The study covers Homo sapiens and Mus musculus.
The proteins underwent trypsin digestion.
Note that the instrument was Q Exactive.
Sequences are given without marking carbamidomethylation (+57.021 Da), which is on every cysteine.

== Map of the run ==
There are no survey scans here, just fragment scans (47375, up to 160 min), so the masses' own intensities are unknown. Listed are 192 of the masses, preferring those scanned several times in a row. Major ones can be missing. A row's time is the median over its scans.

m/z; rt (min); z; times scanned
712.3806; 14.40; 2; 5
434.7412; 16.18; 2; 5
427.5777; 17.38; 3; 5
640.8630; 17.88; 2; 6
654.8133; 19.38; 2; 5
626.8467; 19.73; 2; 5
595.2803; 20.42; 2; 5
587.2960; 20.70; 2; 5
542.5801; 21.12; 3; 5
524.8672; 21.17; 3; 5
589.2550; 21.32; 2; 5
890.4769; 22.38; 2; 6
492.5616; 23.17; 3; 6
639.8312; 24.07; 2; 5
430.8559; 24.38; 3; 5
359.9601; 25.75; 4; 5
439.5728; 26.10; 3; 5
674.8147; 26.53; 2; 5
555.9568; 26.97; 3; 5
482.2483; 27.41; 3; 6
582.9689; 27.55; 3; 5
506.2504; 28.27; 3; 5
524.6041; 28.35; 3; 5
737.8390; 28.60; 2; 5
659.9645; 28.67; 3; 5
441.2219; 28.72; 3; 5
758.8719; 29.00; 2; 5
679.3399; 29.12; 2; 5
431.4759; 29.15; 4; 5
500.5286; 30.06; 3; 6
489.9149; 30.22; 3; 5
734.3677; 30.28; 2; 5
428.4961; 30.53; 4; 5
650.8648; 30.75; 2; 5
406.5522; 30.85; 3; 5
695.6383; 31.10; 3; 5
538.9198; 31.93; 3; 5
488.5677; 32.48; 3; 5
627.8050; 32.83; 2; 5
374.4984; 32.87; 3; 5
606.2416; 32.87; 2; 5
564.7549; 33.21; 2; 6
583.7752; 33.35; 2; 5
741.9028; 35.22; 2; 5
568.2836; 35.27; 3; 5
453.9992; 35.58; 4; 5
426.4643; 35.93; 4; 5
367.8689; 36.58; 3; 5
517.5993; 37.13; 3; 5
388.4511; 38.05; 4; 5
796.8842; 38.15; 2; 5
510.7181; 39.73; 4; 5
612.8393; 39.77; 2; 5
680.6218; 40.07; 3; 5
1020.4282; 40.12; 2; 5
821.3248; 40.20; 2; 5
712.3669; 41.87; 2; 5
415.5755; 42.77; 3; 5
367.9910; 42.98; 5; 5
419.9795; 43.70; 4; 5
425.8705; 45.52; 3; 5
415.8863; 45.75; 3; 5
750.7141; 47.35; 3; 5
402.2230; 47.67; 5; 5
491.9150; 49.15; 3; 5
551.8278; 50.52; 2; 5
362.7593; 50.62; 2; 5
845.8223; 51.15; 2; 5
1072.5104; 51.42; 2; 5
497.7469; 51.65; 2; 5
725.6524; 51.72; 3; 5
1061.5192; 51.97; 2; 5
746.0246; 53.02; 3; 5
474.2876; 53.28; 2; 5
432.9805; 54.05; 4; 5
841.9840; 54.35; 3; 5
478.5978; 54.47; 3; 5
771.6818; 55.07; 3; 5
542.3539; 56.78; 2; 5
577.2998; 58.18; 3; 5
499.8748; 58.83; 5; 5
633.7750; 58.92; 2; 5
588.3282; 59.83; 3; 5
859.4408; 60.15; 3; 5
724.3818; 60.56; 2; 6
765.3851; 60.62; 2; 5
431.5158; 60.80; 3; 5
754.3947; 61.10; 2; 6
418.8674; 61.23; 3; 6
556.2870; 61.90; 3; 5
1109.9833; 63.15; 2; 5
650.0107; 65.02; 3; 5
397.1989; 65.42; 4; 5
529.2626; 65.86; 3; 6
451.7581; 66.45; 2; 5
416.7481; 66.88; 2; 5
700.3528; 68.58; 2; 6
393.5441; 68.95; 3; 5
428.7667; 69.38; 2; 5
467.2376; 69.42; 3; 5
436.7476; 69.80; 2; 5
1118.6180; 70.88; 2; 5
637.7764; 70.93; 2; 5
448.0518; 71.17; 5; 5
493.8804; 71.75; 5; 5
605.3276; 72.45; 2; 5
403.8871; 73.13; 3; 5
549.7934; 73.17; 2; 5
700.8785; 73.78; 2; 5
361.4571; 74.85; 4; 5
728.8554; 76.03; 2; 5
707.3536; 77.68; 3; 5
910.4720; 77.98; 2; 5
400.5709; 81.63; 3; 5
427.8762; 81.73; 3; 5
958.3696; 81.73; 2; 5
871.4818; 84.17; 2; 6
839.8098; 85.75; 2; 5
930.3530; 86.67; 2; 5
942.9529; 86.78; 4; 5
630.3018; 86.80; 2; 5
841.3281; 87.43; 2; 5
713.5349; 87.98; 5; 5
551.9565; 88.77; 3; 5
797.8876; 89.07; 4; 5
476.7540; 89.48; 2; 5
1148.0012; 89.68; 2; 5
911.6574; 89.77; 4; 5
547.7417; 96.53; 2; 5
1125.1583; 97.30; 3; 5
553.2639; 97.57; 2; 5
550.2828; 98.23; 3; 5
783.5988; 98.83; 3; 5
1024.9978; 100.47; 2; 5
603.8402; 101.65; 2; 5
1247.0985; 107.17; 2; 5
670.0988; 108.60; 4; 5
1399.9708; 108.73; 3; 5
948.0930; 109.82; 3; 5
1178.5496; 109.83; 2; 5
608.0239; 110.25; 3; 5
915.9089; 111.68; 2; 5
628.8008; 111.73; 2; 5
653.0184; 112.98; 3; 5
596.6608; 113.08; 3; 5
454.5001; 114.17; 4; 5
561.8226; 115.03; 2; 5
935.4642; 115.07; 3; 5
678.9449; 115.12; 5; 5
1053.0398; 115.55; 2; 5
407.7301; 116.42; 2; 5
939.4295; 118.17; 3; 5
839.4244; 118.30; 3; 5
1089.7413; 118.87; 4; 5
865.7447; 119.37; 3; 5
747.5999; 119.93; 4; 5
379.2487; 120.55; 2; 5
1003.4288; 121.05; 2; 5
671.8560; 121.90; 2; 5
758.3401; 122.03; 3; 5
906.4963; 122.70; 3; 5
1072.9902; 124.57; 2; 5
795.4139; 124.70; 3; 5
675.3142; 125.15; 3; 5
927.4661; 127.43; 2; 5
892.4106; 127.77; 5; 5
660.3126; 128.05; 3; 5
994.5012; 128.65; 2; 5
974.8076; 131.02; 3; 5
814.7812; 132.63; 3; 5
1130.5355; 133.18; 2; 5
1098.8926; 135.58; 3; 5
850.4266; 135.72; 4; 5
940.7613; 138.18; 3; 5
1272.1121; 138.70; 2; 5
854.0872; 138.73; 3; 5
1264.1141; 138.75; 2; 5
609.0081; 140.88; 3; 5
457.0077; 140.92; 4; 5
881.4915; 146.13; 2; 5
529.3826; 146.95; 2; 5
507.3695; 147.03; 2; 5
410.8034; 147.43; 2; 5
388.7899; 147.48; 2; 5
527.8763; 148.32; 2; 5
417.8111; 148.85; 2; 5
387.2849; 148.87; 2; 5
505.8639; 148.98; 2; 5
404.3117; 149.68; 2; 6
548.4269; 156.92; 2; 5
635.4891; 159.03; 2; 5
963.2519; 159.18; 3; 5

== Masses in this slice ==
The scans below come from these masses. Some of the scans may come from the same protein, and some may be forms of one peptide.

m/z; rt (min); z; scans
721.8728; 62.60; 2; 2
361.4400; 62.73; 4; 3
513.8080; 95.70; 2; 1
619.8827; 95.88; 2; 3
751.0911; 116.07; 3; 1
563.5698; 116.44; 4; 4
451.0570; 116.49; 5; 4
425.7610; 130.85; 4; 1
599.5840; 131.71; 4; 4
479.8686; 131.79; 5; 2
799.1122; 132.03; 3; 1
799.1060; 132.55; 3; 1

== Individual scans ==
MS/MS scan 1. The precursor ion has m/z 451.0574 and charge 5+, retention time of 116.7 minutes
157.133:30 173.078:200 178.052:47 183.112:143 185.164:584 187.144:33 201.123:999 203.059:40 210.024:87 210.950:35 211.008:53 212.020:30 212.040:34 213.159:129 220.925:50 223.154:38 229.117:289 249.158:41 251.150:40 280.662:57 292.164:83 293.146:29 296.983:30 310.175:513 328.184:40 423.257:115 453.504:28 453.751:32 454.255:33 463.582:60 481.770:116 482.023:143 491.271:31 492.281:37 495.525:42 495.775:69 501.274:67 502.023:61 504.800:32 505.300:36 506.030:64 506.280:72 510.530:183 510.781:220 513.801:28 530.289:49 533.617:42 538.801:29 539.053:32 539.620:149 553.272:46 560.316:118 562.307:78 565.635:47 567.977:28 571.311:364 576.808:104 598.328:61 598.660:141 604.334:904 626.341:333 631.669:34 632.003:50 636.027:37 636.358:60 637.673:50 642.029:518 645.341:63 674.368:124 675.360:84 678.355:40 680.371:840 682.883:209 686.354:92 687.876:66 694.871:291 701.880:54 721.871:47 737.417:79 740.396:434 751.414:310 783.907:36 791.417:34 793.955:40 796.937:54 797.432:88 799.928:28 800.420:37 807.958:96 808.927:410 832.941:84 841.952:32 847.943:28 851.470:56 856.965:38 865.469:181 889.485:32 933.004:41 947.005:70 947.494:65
Candidate sequences:
1) VLDLVLRSPARDQLDHIYK (confidence 99%)
Annotation: 185.164 a2; 213.159 b2; 280.662 y4^2; 292.164 y2-18; 293.146 y2-17; 310.175 y2; 328.184 b3; 423.257 y3; 533.617 y13^3; 560.316 y4; 571.311 y14^3; 604.334 y15^3; 642.029 y16^3; 678.355 y11^2; 680.371 y17^3; 721.871 y12^2; 799.928 y13^2; 847.943 y14-17^2

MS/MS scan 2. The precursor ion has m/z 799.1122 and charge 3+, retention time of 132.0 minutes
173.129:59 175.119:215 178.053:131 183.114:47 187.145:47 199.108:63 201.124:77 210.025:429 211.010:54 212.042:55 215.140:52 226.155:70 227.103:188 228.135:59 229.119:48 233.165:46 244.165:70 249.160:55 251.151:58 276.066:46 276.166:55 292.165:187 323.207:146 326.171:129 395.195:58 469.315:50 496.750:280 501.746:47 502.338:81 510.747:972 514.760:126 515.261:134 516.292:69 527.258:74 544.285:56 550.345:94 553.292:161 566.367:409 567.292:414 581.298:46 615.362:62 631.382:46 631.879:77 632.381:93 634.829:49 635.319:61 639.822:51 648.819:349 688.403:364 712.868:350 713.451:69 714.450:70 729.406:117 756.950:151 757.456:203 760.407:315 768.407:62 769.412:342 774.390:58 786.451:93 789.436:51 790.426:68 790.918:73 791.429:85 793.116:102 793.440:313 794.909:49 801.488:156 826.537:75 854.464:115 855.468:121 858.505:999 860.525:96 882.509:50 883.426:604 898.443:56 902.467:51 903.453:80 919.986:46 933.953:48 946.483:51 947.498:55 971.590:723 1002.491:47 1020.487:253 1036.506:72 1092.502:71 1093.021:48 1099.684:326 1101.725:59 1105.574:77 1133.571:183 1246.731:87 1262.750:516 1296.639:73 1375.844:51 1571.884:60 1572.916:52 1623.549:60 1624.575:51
Candidate sequences:
1) SPARDQLDHIYKIGIGELITR (confidence 99%)
Annotation: 175.119 y1; 187.145 IT-28 internal; 201.124 LD-28 internal; 215.140 IT internal; 228.135 a3; 229.119 LD internal; 251.151 HI internal; 276.166 y2; 292.165 YK internal; 501.746 b9-18^2; 502.338 y4; 510.747 b9^2; 527.258 b5; 550.345 y10^2; 567.292 b10^2; 631.382 y5; 631.879 y11^2; 632.381 y11^2 iso1; 639.822 b11-18^2; 648.819 b11^2; 688.403 y6; 712.868 b12^2; 756.950 y13^2; 757.456 y13^2 iso1; 760.407 b13-18^2; 768.407 b7; 769.412 b13^2; 793.440 parent-17^3; 801.488 y7; 854.464 b15^2; 858.505 y8; 883.426 b8; 947.498 b17^2; 971.590 y9; 1020.487 b9; 1099.684 y10; 1105.574 a10; 1133.571 b10; 1262.750 y11; 1296.639 b11; 1375.844 y12

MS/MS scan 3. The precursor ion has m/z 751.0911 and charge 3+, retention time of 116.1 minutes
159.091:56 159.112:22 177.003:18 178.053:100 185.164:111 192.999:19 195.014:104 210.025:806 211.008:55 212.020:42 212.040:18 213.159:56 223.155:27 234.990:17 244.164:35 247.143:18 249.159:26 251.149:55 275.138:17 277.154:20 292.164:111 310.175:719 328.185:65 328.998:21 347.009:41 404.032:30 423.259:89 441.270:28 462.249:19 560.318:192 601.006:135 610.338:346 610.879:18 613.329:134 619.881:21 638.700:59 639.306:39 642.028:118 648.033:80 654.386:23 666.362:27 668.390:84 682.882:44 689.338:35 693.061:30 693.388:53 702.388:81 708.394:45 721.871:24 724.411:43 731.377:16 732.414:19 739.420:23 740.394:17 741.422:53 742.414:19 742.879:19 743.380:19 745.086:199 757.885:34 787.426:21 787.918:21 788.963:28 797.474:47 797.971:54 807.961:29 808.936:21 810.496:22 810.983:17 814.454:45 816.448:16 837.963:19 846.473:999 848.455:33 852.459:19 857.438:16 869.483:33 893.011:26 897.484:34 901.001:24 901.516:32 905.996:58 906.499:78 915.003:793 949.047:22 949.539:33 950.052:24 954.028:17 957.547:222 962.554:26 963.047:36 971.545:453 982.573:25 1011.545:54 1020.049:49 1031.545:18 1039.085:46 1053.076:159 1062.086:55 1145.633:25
Same neutral mass as scan 1, at another charge. Recurring here: that scan's b2, b3, y2, y3, y4, y12^2 and y16^3.
Candidate sequences:
1) VLDLVLRSPARDQLDHIYK (confidence 99%)
Annotation: 185.164 a2; 213.159 b2; 223.155 HI-28 internal; 249.159 IY-28 internal; 251.149 HI internal; 277.154 IY internal; 292.164 y2-18; 310.175 y2; 328.185 b3; 423.259 y3; 441.270 b4; 560.318 y4; 610.879 b11^2; 642.028 y16^3; 668.390 b12^2; 721.871 y12^2; 732.414 b13^2; 745.086 parent-18^3; 788.963 b14^2; 837.963 b15-17^2; 846.473 b15^2; 897.484 y15-17^2; 905.996 y15^2; 906.499 y15^2 iso1; 915.003 b16^2; 954.028 y16-17^2; 971.545 b17^2; 1011.545 y17-17^2; 1020.049 y17^2; 1053.076 b18^2

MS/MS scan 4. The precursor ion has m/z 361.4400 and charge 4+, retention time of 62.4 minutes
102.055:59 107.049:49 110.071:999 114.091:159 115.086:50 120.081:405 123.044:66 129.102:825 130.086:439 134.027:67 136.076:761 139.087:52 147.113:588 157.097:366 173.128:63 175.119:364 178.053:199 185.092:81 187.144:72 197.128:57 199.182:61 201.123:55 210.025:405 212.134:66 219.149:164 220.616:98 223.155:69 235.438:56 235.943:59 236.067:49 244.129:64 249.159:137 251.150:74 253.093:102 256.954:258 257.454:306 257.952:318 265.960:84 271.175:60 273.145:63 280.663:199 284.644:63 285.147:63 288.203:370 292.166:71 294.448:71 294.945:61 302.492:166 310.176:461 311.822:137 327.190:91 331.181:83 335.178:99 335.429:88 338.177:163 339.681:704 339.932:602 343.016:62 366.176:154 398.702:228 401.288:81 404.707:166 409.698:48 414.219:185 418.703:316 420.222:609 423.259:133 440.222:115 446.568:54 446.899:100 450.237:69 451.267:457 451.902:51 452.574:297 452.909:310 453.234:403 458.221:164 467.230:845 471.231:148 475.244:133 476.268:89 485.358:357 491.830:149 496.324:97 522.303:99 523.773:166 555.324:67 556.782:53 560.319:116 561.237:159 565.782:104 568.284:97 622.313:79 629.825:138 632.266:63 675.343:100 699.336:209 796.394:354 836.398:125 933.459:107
Compared with scan 1, the neutral mass is about 808.52 Da lighter. Shared peaks include scan 1's y2, y3, y4 and y4^2.
Candidate sequences:
1) SPARDQLDHIYK (confidence 99%)
Annotation: 110.071 immonium H; 129.102 y1-18; 130.086 y1-17; 136.076 immonium Y; 147.113 y1; 157.097 a2; 185.092 b2; 212.134 y3^2; 280.663 y4^2; 292.166 y2-18; 310.176 y2; 338.177 y5^2; 339.681 y11^4; 339.932 y11^4 iso1; 366.176 LDH internal; 420.222 y10^3; 423.259 y3; 440.222 PARD internal; 450.237 y7-17^2; 452.574 y11^3; 452.909 y11^3 iso1; 471.231 ARDQ internal; 560.319 y4; 568.284 PARDQ internal; 629.825 y10^2; 675.343 y5

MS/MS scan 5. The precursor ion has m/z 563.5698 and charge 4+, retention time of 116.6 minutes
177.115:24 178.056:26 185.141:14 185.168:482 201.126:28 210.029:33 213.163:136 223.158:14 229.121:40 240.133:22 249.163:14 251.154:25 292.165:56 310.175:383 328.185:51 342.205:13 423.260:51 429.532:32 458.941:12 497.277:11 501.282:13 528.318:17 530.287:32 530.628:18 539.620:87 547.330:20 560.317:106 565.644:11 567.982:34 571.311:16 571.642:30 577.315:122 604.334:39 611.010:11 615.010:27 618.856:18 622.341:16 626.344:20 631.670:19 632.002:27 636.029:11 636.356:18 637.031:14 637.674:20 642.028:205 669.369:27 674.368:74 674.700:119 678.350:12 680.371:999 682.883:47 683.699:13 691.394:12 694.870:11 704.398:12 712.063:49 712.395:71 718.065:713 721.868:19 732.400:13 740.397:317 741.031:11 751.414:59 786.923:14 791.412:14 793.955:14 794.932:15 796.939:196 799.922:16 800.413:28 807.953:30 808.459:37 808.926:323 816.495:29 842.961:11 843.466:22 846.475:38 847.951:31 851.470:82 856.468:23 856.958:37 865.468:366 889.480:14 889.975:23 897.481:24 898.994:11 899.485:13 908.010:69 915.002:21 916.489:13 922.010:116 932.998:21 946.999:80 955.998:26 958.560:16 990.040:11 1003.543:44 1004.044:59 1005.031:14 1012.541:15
The same neutral mass as scan 1, in a different charge state and at about the same time. The peaks in common include that scan's y4, y11^2, y12^2, y13^2, y14^3, y15^3, y16^3 and y17^3.
Candidate sequences:
1) VLDLVLRSPARDQLDHIYK (confidence 99%)
Annotation: 292.165 y2-18; 310.175 y2; 328.185 b3; 423.260 y3; 560.317 y4; 571.311 y14^3; 571.642 y14^3 iso1; 604.334 y15^3; 642.028 y16^3; 678.350 y11^2; 680.371 y17^3; 718.065 y18^3; 721.868 y12^2; 791.412 y13-17^2; 799.922 y13^2; 846.475 b15^2; 847.951 y14-17^2; 856.468 y14^2; 897.481 y15-17^2; 915.002 b16^2; 916.489 y7

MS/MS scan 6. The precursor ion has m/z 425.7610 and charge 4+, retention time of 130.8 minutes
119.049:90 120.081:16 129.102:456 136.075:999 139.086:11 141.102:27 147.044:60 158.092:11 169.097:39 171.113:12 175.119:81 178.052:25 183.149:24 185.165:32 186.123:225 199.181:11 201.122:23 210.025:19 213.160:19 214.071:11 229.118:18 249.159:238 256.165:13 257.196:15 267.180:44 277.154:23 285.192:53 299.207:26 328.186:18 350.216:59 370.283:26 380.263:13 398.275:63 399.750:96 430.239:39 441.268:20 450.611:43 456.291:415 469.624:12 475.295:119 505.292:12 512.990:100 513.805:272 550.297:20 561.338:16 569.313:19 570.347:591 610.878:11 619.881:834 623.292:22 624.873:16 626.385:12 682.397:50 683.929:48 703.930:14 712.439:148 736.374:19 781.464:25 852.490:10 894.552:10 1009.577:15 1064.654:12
Candidate sequences:
1) YLGKVLDLVLRSPAR (confidence 99%)
Annotation: 136.075 immonium Y; 141.102 PA-28 internal; 158.092 y1-17; 169.097 PA internal; 171.113 LG internal; 175.119 y1; 185.165 VL-28 internal; 186.123 GK internal; 201.122 LD-28 internal; 213.160 VL internal; 229.118 LD internal; 249.159 a2; 277.154 b2; 285.192 GKV internal; 299.207 LGK internal; 328.186 VLD internal; 350.216 y6^2; 398.275 LGKV internal; 399.750 y7^2; 430.239 y4; 441.268 VLDL internal; 456.291 y8^2; 475.295 y13^3; 505.292 y9-17^2; 512.990 y14^3; 513.805 y9^2; 561.338 b5; 569.313 y5-17; 570.347 y10^2; 610.878 y11-18^2; 619.881 y11^2; 682.397 y6-17; 683.929 y12^2; 703.930 y13-17^2; 712.439 y13^2; 781.464 y7-17; 894.552 y8-17; 1009.577 y9-17

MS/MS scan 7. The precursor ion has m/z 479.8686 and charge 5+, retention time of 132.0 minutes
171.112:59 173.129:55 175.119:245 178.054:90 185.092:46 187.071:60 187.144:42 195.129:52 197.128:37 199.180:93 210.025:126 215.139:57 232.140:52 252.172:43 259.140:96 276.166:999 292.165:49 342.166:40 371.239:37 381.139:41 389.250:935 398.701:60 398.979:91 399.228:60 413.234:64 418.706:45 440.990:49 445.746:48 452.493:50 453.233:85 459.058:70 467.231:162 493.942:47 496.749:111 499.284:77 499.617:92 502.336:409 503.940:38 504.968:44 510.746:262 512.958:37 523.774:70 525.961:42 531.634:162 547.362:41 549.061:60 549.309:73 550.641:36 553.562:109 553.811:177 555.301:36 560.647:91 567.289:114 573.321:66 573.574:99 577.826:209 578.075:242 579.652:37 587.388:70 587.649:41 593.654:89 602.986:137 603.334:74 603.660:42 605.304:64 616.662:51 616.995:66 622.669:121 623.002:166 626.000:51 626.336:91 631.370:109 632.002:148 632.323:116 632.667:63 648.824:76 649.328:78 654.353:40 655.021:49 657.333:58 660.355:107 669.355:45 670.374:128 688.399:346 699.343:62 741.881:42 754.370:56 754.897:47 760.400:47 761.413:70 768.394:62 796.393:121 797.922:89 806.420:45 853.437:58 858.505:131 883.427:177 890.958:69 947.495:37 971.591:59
Same neutral mass as scan 2, in a different charge state and at about the same time. Shared peaks include that scan's b11^2, b17^2, y1, y2, y4, y6, y8 and y9.
Candidate sequences:
1) SPARDQLDHIYKIGIGELITR (confidence 99%)
Annotation: 171.112 IG internal; 175.119 y1; 185.092 b2; 187.071 GE internal; 187.144 IT-28 internal; 195.129 y3^2; 197.128 IT-18 internal; 215.139 IT internal; 259.140 y2-17; 276.166 y2; 292.165 YK internal; 371.239 y3-18; 389.250 y3; 502.336 y4; 504.968 y13^3; 510.746 b9^2; 567.289 b10^2; 632.002 b17^3; 648.824 b11^2; 649.328 b11^2 iso1; 688.399 y6; 760.400 b13-18^2; 768.394 b7; 797.922 b14^2; 858.505 y8; 883.427 b8; 947.495 b17^2; 971.591 y9

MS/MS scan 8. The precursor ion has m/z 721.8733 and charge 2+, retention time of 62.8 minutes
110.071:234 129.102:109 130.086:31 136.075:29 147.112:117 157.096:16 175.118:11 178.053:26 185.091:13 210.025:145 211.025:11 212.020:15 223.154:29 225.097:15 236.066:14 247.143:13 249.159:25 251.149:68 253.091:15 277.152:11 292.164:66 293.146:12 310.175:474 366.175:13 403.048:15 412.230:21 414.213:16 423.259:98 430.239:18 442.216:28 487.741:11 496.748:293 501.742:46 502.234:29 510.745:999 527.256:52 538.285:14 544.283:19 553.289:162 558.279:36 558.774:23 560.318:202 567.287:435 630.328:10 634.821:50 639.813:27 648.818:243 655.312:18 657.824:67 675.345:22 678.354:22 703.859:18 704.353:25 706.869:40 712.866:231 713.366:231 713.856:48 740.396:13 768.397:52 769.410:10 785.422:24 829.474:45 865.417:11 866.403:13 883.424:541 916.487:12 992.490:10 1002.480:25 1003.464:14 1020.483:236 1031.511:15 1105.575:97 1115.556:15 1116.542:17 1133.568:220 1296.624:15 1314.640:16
Same neutral mass as scan 4, at another charge and at about the same time. Recurring here: scan 4's b2, y1, y2, y3, y4 and y5.
Candidate sequences:
1) SPARDQLDHIYK (confidence 99%)
Annotation: 110.071 immonium H; 129.102 y1-18; 130.086 y1-17; 136.075 immonium Y; 147.112 y1; 157.096 a2; 185.091 b2; 223.154 HI-28 internal; 225.097 DH-28 internal; 249.159 IY-28 internal; 251.149 HI internal; 253.091 DH internal; 277.152 IY internal; 292.164 y2-18; 293.146 y2-17; 310.175 y2; 366.175 LDH internal; 412.230 b4; 414.213 HIY internal; 423.259 y3; 442.216 b8^2; 501.742 b9-18^2; 502.234 b9-17^2; 510.745 b9^2; 527.256 b5; 558.279 b10-18^2; 558.774 b10-17^2; 560.318 y4; 567.287 b10^2; 639.813 b11-18^2; 648.818 b11^2; 655.312 b6; 675.345 y5; 678.354 y11^2; 712.866 parent-18^2; 713.366 parent-18^2 iso1; 768.397 b7; 865.417 b8-18; 866.403 b8-17; 883.424 b8; 916.487 y7; 992.490 a9; 1002.480 b9-18; 1003.464 b9-17; 1020.483 b9; 1031.511 y8; 1105.575 a10; 1115.556 b10-18; 1116.542 b10-17; 1133.568 b10; 1296.624 b11

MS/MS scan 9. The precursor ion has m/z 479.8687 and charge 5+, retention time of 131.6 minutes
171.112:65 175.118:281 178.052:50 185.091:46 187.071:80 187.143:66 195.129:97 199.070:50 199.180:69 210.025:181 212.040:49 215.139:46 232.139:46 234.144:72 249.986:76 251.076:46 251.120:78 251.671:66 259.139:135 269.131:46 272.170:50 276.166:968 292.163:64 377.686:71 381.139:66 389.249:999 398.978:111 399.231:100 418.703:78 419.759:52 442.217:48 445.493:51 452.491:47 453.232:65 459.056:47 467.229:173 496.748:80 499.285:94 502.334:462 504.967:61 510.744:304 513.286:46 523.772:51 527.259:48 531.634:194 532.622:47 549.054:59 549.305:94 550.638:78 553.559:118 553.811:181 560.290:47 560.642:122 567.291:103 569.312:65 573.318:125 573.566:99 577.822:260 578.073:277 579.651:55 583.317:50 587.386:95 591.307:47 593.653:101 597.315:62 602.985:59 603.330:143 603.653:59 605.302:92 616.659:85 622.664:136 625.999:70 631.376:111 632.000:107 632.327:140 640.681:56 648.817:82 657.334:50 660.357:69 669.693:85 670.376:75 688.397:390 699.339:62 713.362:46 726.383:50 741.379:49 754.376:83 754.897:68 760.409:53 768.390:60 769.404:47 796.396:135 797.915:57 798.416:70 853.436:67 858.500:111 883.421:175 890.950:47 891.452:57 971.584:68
The same precursor as scan 7 and at about the same time. Shared peaks include scan 7's y2, y3, y3^2, y4, y6, y8, y9 and y13^3.
Candidate sequences:
1) SPARDQLDHIYKIGIGELITR (confidence 99%)
Annotation: 171.112 IG internal; 175.118 y1; 185.091 b2; 187.071 GE internal; 187.143 IT-28 internal; 195.129 y3^2; 215.139 IT internal; 251.671 y4^2; 259.139 y2-17; 276.166 y2; 292.163 YK internal; 389.249 y3; 442.217 b8^2; 502.334 y4; 504.967 y13^3; 510.744 b9^2; 527.259 b5; 567.291 b10^2; 631.376 y5; 632.000 b17^3; 648.817 b11^2; 669.693 b18^3; 688.397 y6; 760.409 b13-18^2; 768.390 b7; 769.404 b13^2; 797.915 b14^2; 798.416 b14^2 iso1; 858.500 y8; 883.421 b8; 971.584 y9

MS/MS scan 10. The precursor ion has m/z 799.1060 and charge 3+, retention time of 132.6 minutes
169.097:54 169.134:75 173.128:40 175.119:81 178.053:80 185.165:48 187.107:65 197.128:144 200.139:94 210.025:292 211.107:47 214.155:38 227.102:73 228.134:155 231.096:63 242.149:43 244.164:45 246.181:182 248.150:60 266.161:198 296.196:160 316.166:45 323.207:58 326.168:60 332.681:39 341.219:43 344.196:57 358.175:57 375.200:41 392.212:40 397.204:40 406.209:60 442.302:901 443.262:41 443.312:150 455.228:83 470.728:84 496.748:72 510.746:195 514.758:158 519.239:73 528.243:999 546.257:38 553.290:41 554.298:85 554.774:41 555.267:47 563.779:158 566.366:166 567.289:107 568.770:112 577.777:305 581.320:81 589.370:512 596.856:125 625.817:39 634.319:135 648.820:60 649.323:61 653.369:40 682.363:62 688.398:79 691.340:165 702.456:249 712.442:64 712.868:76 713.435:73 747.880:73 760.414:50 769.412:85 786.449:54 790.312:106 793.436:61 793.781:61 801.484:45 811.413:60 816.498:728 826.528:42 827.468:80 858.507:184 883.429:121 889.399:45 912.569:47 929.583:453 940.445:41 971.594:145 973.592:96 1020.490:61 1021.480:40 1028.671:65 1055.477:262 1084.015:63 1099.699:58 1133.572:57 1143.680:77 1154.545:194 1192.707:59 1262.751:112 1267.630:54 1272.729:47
Same neutral mass as scan 7, in a different charge state. Shared peaks include that scan's b8, b9^2, b10^2, b11^2, y1, y6, y8 and y9.
Candidate sequences:
1) SPARDQLDHIYKIGIGELITR (confidence 90%)
Annotation: 175.119 y1; 228.134 a3; 510.746 b9^2; 567.289 b10^2; 648.820 b11^2; 649.323 b11^2 iso1; 688.398 y6; 712.868 b12^2; 760.414 b13-18^2; 769.412 b13^2; 793.436 parent-17^3; 801.484 y7; 858.507 y8; 883.429 b8; 971.594 y9; 1020.490 b9; 1133.572 b10; 1262.751 y11

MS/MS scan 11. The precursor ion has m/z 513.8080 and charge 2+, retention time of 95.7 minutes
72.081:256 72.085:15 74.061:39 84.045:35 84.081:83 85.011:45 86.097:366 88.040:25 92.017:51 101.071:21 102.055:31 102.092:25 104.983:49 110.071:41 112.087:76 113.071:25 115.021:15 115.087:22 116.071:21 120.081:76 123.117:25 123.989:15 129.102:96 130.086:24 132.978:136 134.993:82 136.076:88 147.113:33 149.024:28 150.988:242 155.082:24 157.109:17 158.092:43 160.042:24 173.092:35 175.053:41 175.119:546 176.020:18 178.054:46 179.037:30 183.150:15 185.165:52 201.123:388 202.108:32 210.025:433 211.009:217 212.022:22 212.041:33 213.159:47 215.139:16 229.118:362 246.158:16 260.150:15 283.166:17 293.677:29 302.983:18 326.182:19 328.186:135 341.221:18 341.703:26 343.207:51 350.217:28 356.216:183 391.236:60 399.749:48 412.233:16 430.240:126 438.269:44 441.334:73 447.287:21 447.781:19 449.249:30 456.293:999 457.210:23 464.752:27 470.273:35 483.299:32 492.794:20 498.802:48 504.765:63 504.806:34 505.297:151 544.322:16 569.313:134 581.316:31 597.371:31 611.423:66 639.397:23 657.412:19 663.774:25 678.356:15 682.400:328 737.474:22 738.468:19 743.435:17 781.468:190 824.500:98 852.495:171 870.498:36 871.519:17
Against scan 6, this peptide measures about 673.41 Da lighter. Recurring here: that scan's y1, y4, y6^2, y7^2 and y8^2.
Candidate sequences:
1) DLVLRSPAR (confidence 99%)
Annotation: 72.081 immonium V; 86.097 immonium L/I; 88.040 a1; 112.087 immonium R-17; 157.109 y1-18; 158.092 y1-17; 175.119 y1; 185.165 LV-28 internal; 201.123 a2; 213.159 LV internal; 229.118 b2; 246.158 y2; 293.677 y5^2; 326.182 y3-17; 328.186 b3; 341.703 y6-17^2; 343.207 y3; 350.217 y6^2; 391.236 b7^2; 399.749 y7^2; 412.233 y4-18; 430.240 y4; 447.287 y8-18^2; 447.781 y8-17^2; 456.293 y8^2; 504.806 parent-18^2; 505.297 parent-17^2; 569.313 y5-17; 597.371 b5; 682.400 y6-17; 781.468 b7; 824.500 a8; 852.495 b8

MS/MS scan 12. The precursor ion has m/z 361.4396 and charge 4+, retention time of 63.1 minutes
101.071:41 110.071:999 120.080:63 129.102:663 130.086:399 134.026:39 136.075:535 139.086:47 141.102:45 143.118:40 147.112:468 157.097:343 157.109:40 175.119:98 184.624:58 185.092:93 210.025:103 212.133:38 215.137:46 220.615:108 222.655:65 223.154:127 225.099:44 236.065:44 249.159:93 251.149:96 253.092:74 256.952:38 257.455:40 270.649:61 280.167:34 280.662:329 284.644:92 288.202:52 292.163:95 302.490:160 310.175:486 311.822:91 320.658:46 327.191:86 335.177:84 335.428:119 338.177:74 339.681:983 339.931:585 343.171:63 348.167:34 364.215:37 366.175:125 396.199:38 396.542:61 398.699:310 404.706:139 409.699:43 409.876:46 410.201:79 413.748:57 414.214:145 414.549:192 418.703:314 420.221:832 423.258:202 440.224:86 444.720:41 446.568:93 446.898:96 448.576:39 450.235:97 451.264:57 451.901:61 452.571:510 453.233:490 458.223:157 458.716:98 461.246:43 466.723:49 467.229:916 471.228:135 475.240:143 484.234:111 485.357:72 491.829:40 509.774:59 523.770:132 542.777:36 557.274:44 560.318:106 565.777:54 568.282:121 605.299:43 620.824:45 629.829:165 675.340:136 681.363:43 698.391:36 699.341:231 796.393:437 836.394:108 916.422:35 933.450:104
Same precursor as scan 4. Recurring here: that scan's y4, y4^2, y5, y5^2, y10^2, y10^3, y11^3 and y11^4.
Candidate sequences:
1) SPARDQLDHIYK (confidence 99%)
Annotation: 101.071 immonium Q; 110.071 immonium H; 129.102 y1-18; 130.086 y1-17; 136.075 immonium Y; 147.112 y1; 157.097 a2; 185.092 b2; 212.133 y3^2; 280.662 y4^2; 292.163 y2-18; 310.175 y2; 338.177 y5^2; 339.681 y11^4; 339.931 y11^4 iso1; 343.171 ARD internal; 366.175 LDH internal; 396.542 y9^3; 414.214 HIY internal; 420.221 y10^3; 423.258 y3; 440.224 PARD internal; 450.235 y7-17^2; 452.571 y11^3; 471.228 ARDQ internal; 560.318 y4; 568.282 PARDQ internal; 620.824 y10-18^2; 629.829 y10^2; 675.340 y5; 681.363 PARDQL internal

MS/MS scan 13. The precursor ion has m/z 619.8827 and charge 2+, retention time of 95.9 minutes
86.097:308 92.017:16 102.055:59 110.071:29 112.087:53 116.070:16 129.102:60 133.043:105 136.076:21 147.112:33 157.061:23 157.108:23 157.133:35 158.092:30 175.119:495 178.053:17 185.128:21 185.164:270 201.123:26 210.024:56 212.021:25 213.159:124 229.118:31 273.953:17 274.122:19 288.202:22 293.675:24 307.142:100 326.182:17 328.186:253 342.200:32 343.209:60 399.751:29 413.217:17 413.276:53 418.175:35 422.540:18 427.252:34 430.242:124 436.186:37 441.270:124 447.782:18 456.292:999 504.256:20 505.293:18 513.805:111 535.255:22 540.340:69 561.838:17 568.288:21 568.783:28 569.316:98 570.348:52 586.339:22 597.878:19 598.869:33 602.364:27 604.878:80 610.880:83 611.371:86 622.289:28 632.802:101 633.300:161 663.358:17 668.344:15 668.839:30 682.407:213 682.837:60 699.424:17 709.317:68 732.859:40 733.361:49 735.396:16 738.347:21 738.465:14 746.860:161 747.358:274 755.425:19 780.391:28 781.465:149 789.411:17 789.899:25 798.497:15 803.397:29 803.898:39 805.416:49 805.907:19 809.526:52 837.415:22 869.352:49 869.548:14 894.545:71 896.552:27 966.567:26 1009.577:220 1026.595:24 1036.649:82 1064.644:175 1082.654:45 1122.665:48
Relative to scan 11, this peptide measures about 212.15 Da heavier. Recurring here: that scan's y1, y3, y4, y5^2, y7^2 and y8^2. Shifted by that mass: that scan's b2 to 441.270 (b4 here), b3 to 540.340 (b5 here), b5 to 809.526 (b7 here), b8 to 1064.644 (b10 here).
Candidate sequences:
1) VLDLVLRSPAR (confidence 99%)
Annotation: 86.097 immonium L/I; 112.087 immonium R-17; 157.108 y1-18; 158.092 y1-17; 175.119 y1; 185.164 a2; 201.123 LD-28 internal; 213.159 b2; 229.118 LD internal; 293.675 y5^2; 326.182 y3-17; 328.186 b3; 342.200 LDL internal; 343.209 y3; 399.751 y7^2; 413.217 y4-17; 413.276 a4; 430.242 y4; 441.270 b4; 447.782 y8-17^2; 456.292 y8^2; 505.293 y9-17^2; 513.805 y9^2; 540.340 b5; 561.838 y10-17^2; 569.316 y5-17; 570.348 y10^2; 586.339 y5; 610.880 parent-18^2; 611.371 parent-17^2; 682.407 y6-17; 699.424 y6; 781.465 y7-17; 798.497 y7; 809.526 b7; 894.545 y8-17; 896.552 b8; 1009.577 y9-17; 1026.595 y9; 1036.649 a10; 1064.644 b10; 1122.665 y10-17
Probable second peptide in the scan: HRVLNDRDEEVELCSSVECK [z=4] - 147.112 y1; 307.142 y2; 436.186 y3; 535.255 y4; 622.289 y5; 709.317 y6; 869.352 y7

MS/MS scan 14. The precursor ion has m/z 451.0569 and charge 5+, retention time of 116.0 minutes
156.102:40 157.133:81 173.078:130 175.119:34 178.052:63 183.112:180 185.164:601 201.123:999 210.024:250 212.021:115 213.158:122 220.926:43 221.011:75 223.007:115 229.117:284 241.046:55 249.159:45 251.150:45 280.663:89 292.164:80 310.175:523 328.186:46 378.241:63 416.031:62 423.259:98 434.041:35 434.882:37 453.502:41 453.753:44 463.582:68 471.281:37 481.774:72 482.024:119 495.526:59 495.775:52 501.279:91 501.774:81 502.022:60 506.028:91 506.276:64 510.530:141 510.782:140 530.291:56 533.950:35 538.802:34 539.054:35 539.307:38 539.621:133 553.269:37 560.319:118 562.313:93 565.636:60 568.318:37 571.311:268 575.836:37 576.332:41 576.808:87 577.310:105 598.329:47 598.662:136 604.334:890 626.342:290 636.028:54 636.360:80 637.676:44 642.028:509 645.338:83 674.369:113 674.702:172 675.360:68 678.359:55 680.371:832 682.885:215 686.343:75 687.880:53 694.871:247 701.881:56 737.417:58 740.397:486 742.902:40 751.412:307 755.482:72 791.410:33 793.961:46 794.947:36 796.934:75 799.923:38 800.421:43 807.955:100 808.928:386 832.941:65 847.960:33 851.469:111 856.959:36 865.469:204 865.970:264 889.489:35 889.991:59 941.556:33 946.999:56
The same neutral mass as scan 5, at another charge. The peaks in common include scan 5's y3, y4, y11^2, y13^2, y14^3, y15^3, y16^3 and y17^3.
Candidate sequences:
1) VLDLVLRSPARDQLDHIYK (confidence 99%)
Annotation: 185.164 a2; 213.158 b2; 280.663 y4^2; 292.164 y2-18; 310.175 y2; 328.186 b3; 423.259 y3; 560.319 y4; 571.311 y14^3; 604.334 y15^3; 642.028 y16^3; 678.359 y11^2; 680.371 y17^3; 791.410 y13-17^2; 799.923 y13^2; 800.421 y13^2 iso1

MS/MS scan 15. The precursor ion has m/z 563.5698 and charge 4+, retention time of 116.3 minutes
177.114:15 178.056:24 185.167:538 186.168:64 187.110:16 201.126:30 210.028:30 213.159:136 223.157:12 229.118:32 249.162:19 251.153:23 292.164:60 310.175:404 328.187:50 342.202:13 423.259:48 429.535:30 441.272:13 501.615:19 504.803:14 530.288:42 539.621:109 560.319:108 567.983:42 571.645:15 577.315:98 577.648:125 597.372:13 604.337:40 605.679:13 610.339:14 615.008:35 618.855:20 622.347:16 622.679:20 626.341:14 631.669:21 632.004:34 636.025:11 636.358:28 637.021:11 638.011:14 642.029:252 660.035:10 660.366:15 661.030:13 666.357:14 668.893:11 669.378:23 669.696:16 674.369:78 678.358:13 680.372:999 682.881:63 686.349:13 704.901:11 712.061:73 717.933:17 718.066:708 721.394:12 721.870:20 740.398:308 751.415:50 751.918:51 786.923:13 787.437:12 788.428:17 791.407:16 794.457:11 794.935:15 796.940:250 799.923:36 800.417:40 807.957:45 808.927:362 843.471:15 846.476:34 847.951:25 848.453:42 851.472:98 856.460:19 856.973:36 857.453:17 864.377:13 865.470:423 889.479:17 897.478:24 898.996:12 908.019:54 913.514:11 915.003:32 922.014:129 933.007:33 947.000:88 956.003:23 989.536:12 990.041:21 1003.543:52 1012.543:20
Same precursor as scan 5 and at about the same time. The peaks in common include that scan's y11^2, y12^2, y13^2, y14^2, y15^3, y16^3, y17^3 and y18^3.
Candidate sequences:
1) VLDLVLRSPARDQLDHIYK (confidence 99%)
Annotation: 185.167 a2; 213.159 b2; 229.118 LD internal; 292.164 y2-18; 310.175 y2; 328.187 b3; 342.202 LDL internal; 423.259 y3; 441.272 b4; 560.319 y4; 604.337 y15^3; 610.339 b16^3; 642.029 y16^3; 678.358 y11^2; 680.372 y17^3; 718.066 y18^3; 721.870 y12^2; 788.428 y6; 791.407 y13-17^2; 799.923 y13^2; 846.476 b15^2; 847.951 y14-17^2; 848.453 y14-17^2 iso1; 856.460 y14^2; 897.478 y15-17^2; 915.003 b16^2

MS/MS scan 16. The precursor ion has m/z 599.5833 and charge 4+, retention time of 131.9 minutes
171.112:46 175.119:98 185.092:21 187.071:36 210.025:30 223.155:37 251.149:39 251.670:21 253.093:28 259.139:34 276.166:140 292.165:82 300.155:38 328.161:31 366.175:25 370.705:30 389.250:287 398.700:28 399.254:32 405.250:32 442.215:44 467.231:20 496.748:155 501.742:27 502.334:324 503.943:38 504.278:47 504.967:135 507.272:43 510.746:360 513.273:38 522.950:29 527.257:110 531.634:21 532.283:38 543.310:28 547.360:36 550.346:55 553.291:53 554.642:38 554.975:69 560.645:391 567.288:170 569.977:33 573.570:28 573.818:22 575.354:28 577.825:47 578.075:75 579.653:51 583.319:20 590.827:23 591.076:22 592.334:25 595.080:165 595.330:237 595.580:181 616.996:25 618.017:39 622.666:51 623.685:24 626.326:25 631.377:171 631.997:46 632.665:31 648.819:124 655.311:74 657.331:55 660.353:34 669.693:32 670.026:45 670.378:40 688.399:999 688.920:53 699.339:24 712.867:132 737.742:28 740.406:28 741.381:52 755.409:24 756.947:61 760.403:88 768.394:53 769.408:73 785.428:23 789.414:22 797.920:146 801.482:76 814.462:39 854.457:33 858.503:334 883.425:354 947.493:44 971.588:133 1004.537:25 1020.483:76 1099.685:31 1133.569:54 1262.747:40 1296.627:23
The same neutral mass as scan 7, in a different charge state and at about the same time. Recurring here: that scan's y1, y2, y3, y4, y6, y8, y9 and y13^3.
Candidate sequences:
1) SPARDQLDHIYKIGIGELITR (confidence 99%)
Annotation: 171.112 IG internal; 175.119 y1; 185.092 b2; 187.071 GE internal; 223.155 HI-28 internal; 251.149 HI internal; 251.670 y4^2; 253.093 DH internal; 259.139 y2-17; 276.166 y2; 292.165 YK internal; 300.155 IGE internal; 328.161 b6^2; 366.175 LDH internal; 389.250 y3; 405.250 IYK internal; 442.215 b8^2; 501.742 b9-18^2; 502.334 y4; 504.967 y13^3; 510.746 b9^2; 513.273 b13^3; 527.257 b5; 532.283 b14^3; 543.310 y14^3; 550.346 y10^2; 567.288 b10^2; 569.977 b15^3; 577.825 y20^4; 578.075 y20^4 iso1; 595.080 parent-18^4; 595.330 parent-17^4; 595.580 parent-17^4 iso1; 623.685 y16^3; 631.377 y5; 631.997 b17^3; 648.819 b11^2; 655.311 b6; 669.693 b18^3; 670.026 b18^3 iso1; 688.399 y6; 712.867 b12^2; 737.742 y19^3; 740.406 a7; 756.947 y13^2; 760.403 b13-18^2; 768.394 b7; 769.408 b13^2; 797.920 b14^2; 801.482 y7; 814.462 y14^2; 854.457 b15^2; 858.503 y8; 883.425 b8; 947.493 b17^2; 971.588 y9; 1020.483 b9; 1099.685 y10; 1133.569 b10; 1262.747 y11; 1296.627 b11

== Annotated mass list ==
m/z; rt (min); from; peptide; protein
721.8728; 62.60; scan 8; SPARDQLDHIYK; Cluh
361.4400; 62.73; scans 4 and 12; SPARDQLDHIYK; Cluh
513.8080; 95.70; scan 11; DLVLRSPAR; Cluh
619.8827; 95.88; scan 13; VLDLVLRSPAR; Cluh
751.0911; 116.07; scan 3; VLDLVLRSPARDQLDHIYK; Cluh
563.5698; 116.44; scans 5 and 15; VLDLVLRSPARDQLDHIYK; Cluh
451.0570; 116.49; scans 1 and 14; VLDLVLRSPARDQLDHIYK; Cluh
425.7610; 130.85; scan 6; YLGKVLDLVLRSPAR; Cluh
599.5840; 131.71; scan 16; SPARDQLDHIYKIGIGELITR; Cluh
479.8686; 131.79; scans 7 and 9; SPARDQLDHIYKIGIGELITR; Cluh
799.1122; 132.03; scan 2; SPARDQLDHIYKIGIGELITR; Cluh
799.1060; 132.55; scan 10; SPARDQLDHIYKIGIGELITR; Cluh

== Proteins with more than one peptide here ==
- Scans 1, 2, 3, 4, 5, 6, 7, 8, 9, 10, 11, 12, 13, 14, 15 and 16: 6 peptides of Clustered mitochondria protein homolog (Cluh, Q5SW19, Mus musculus). These scans cover residues 790-821 of its 1315 residues.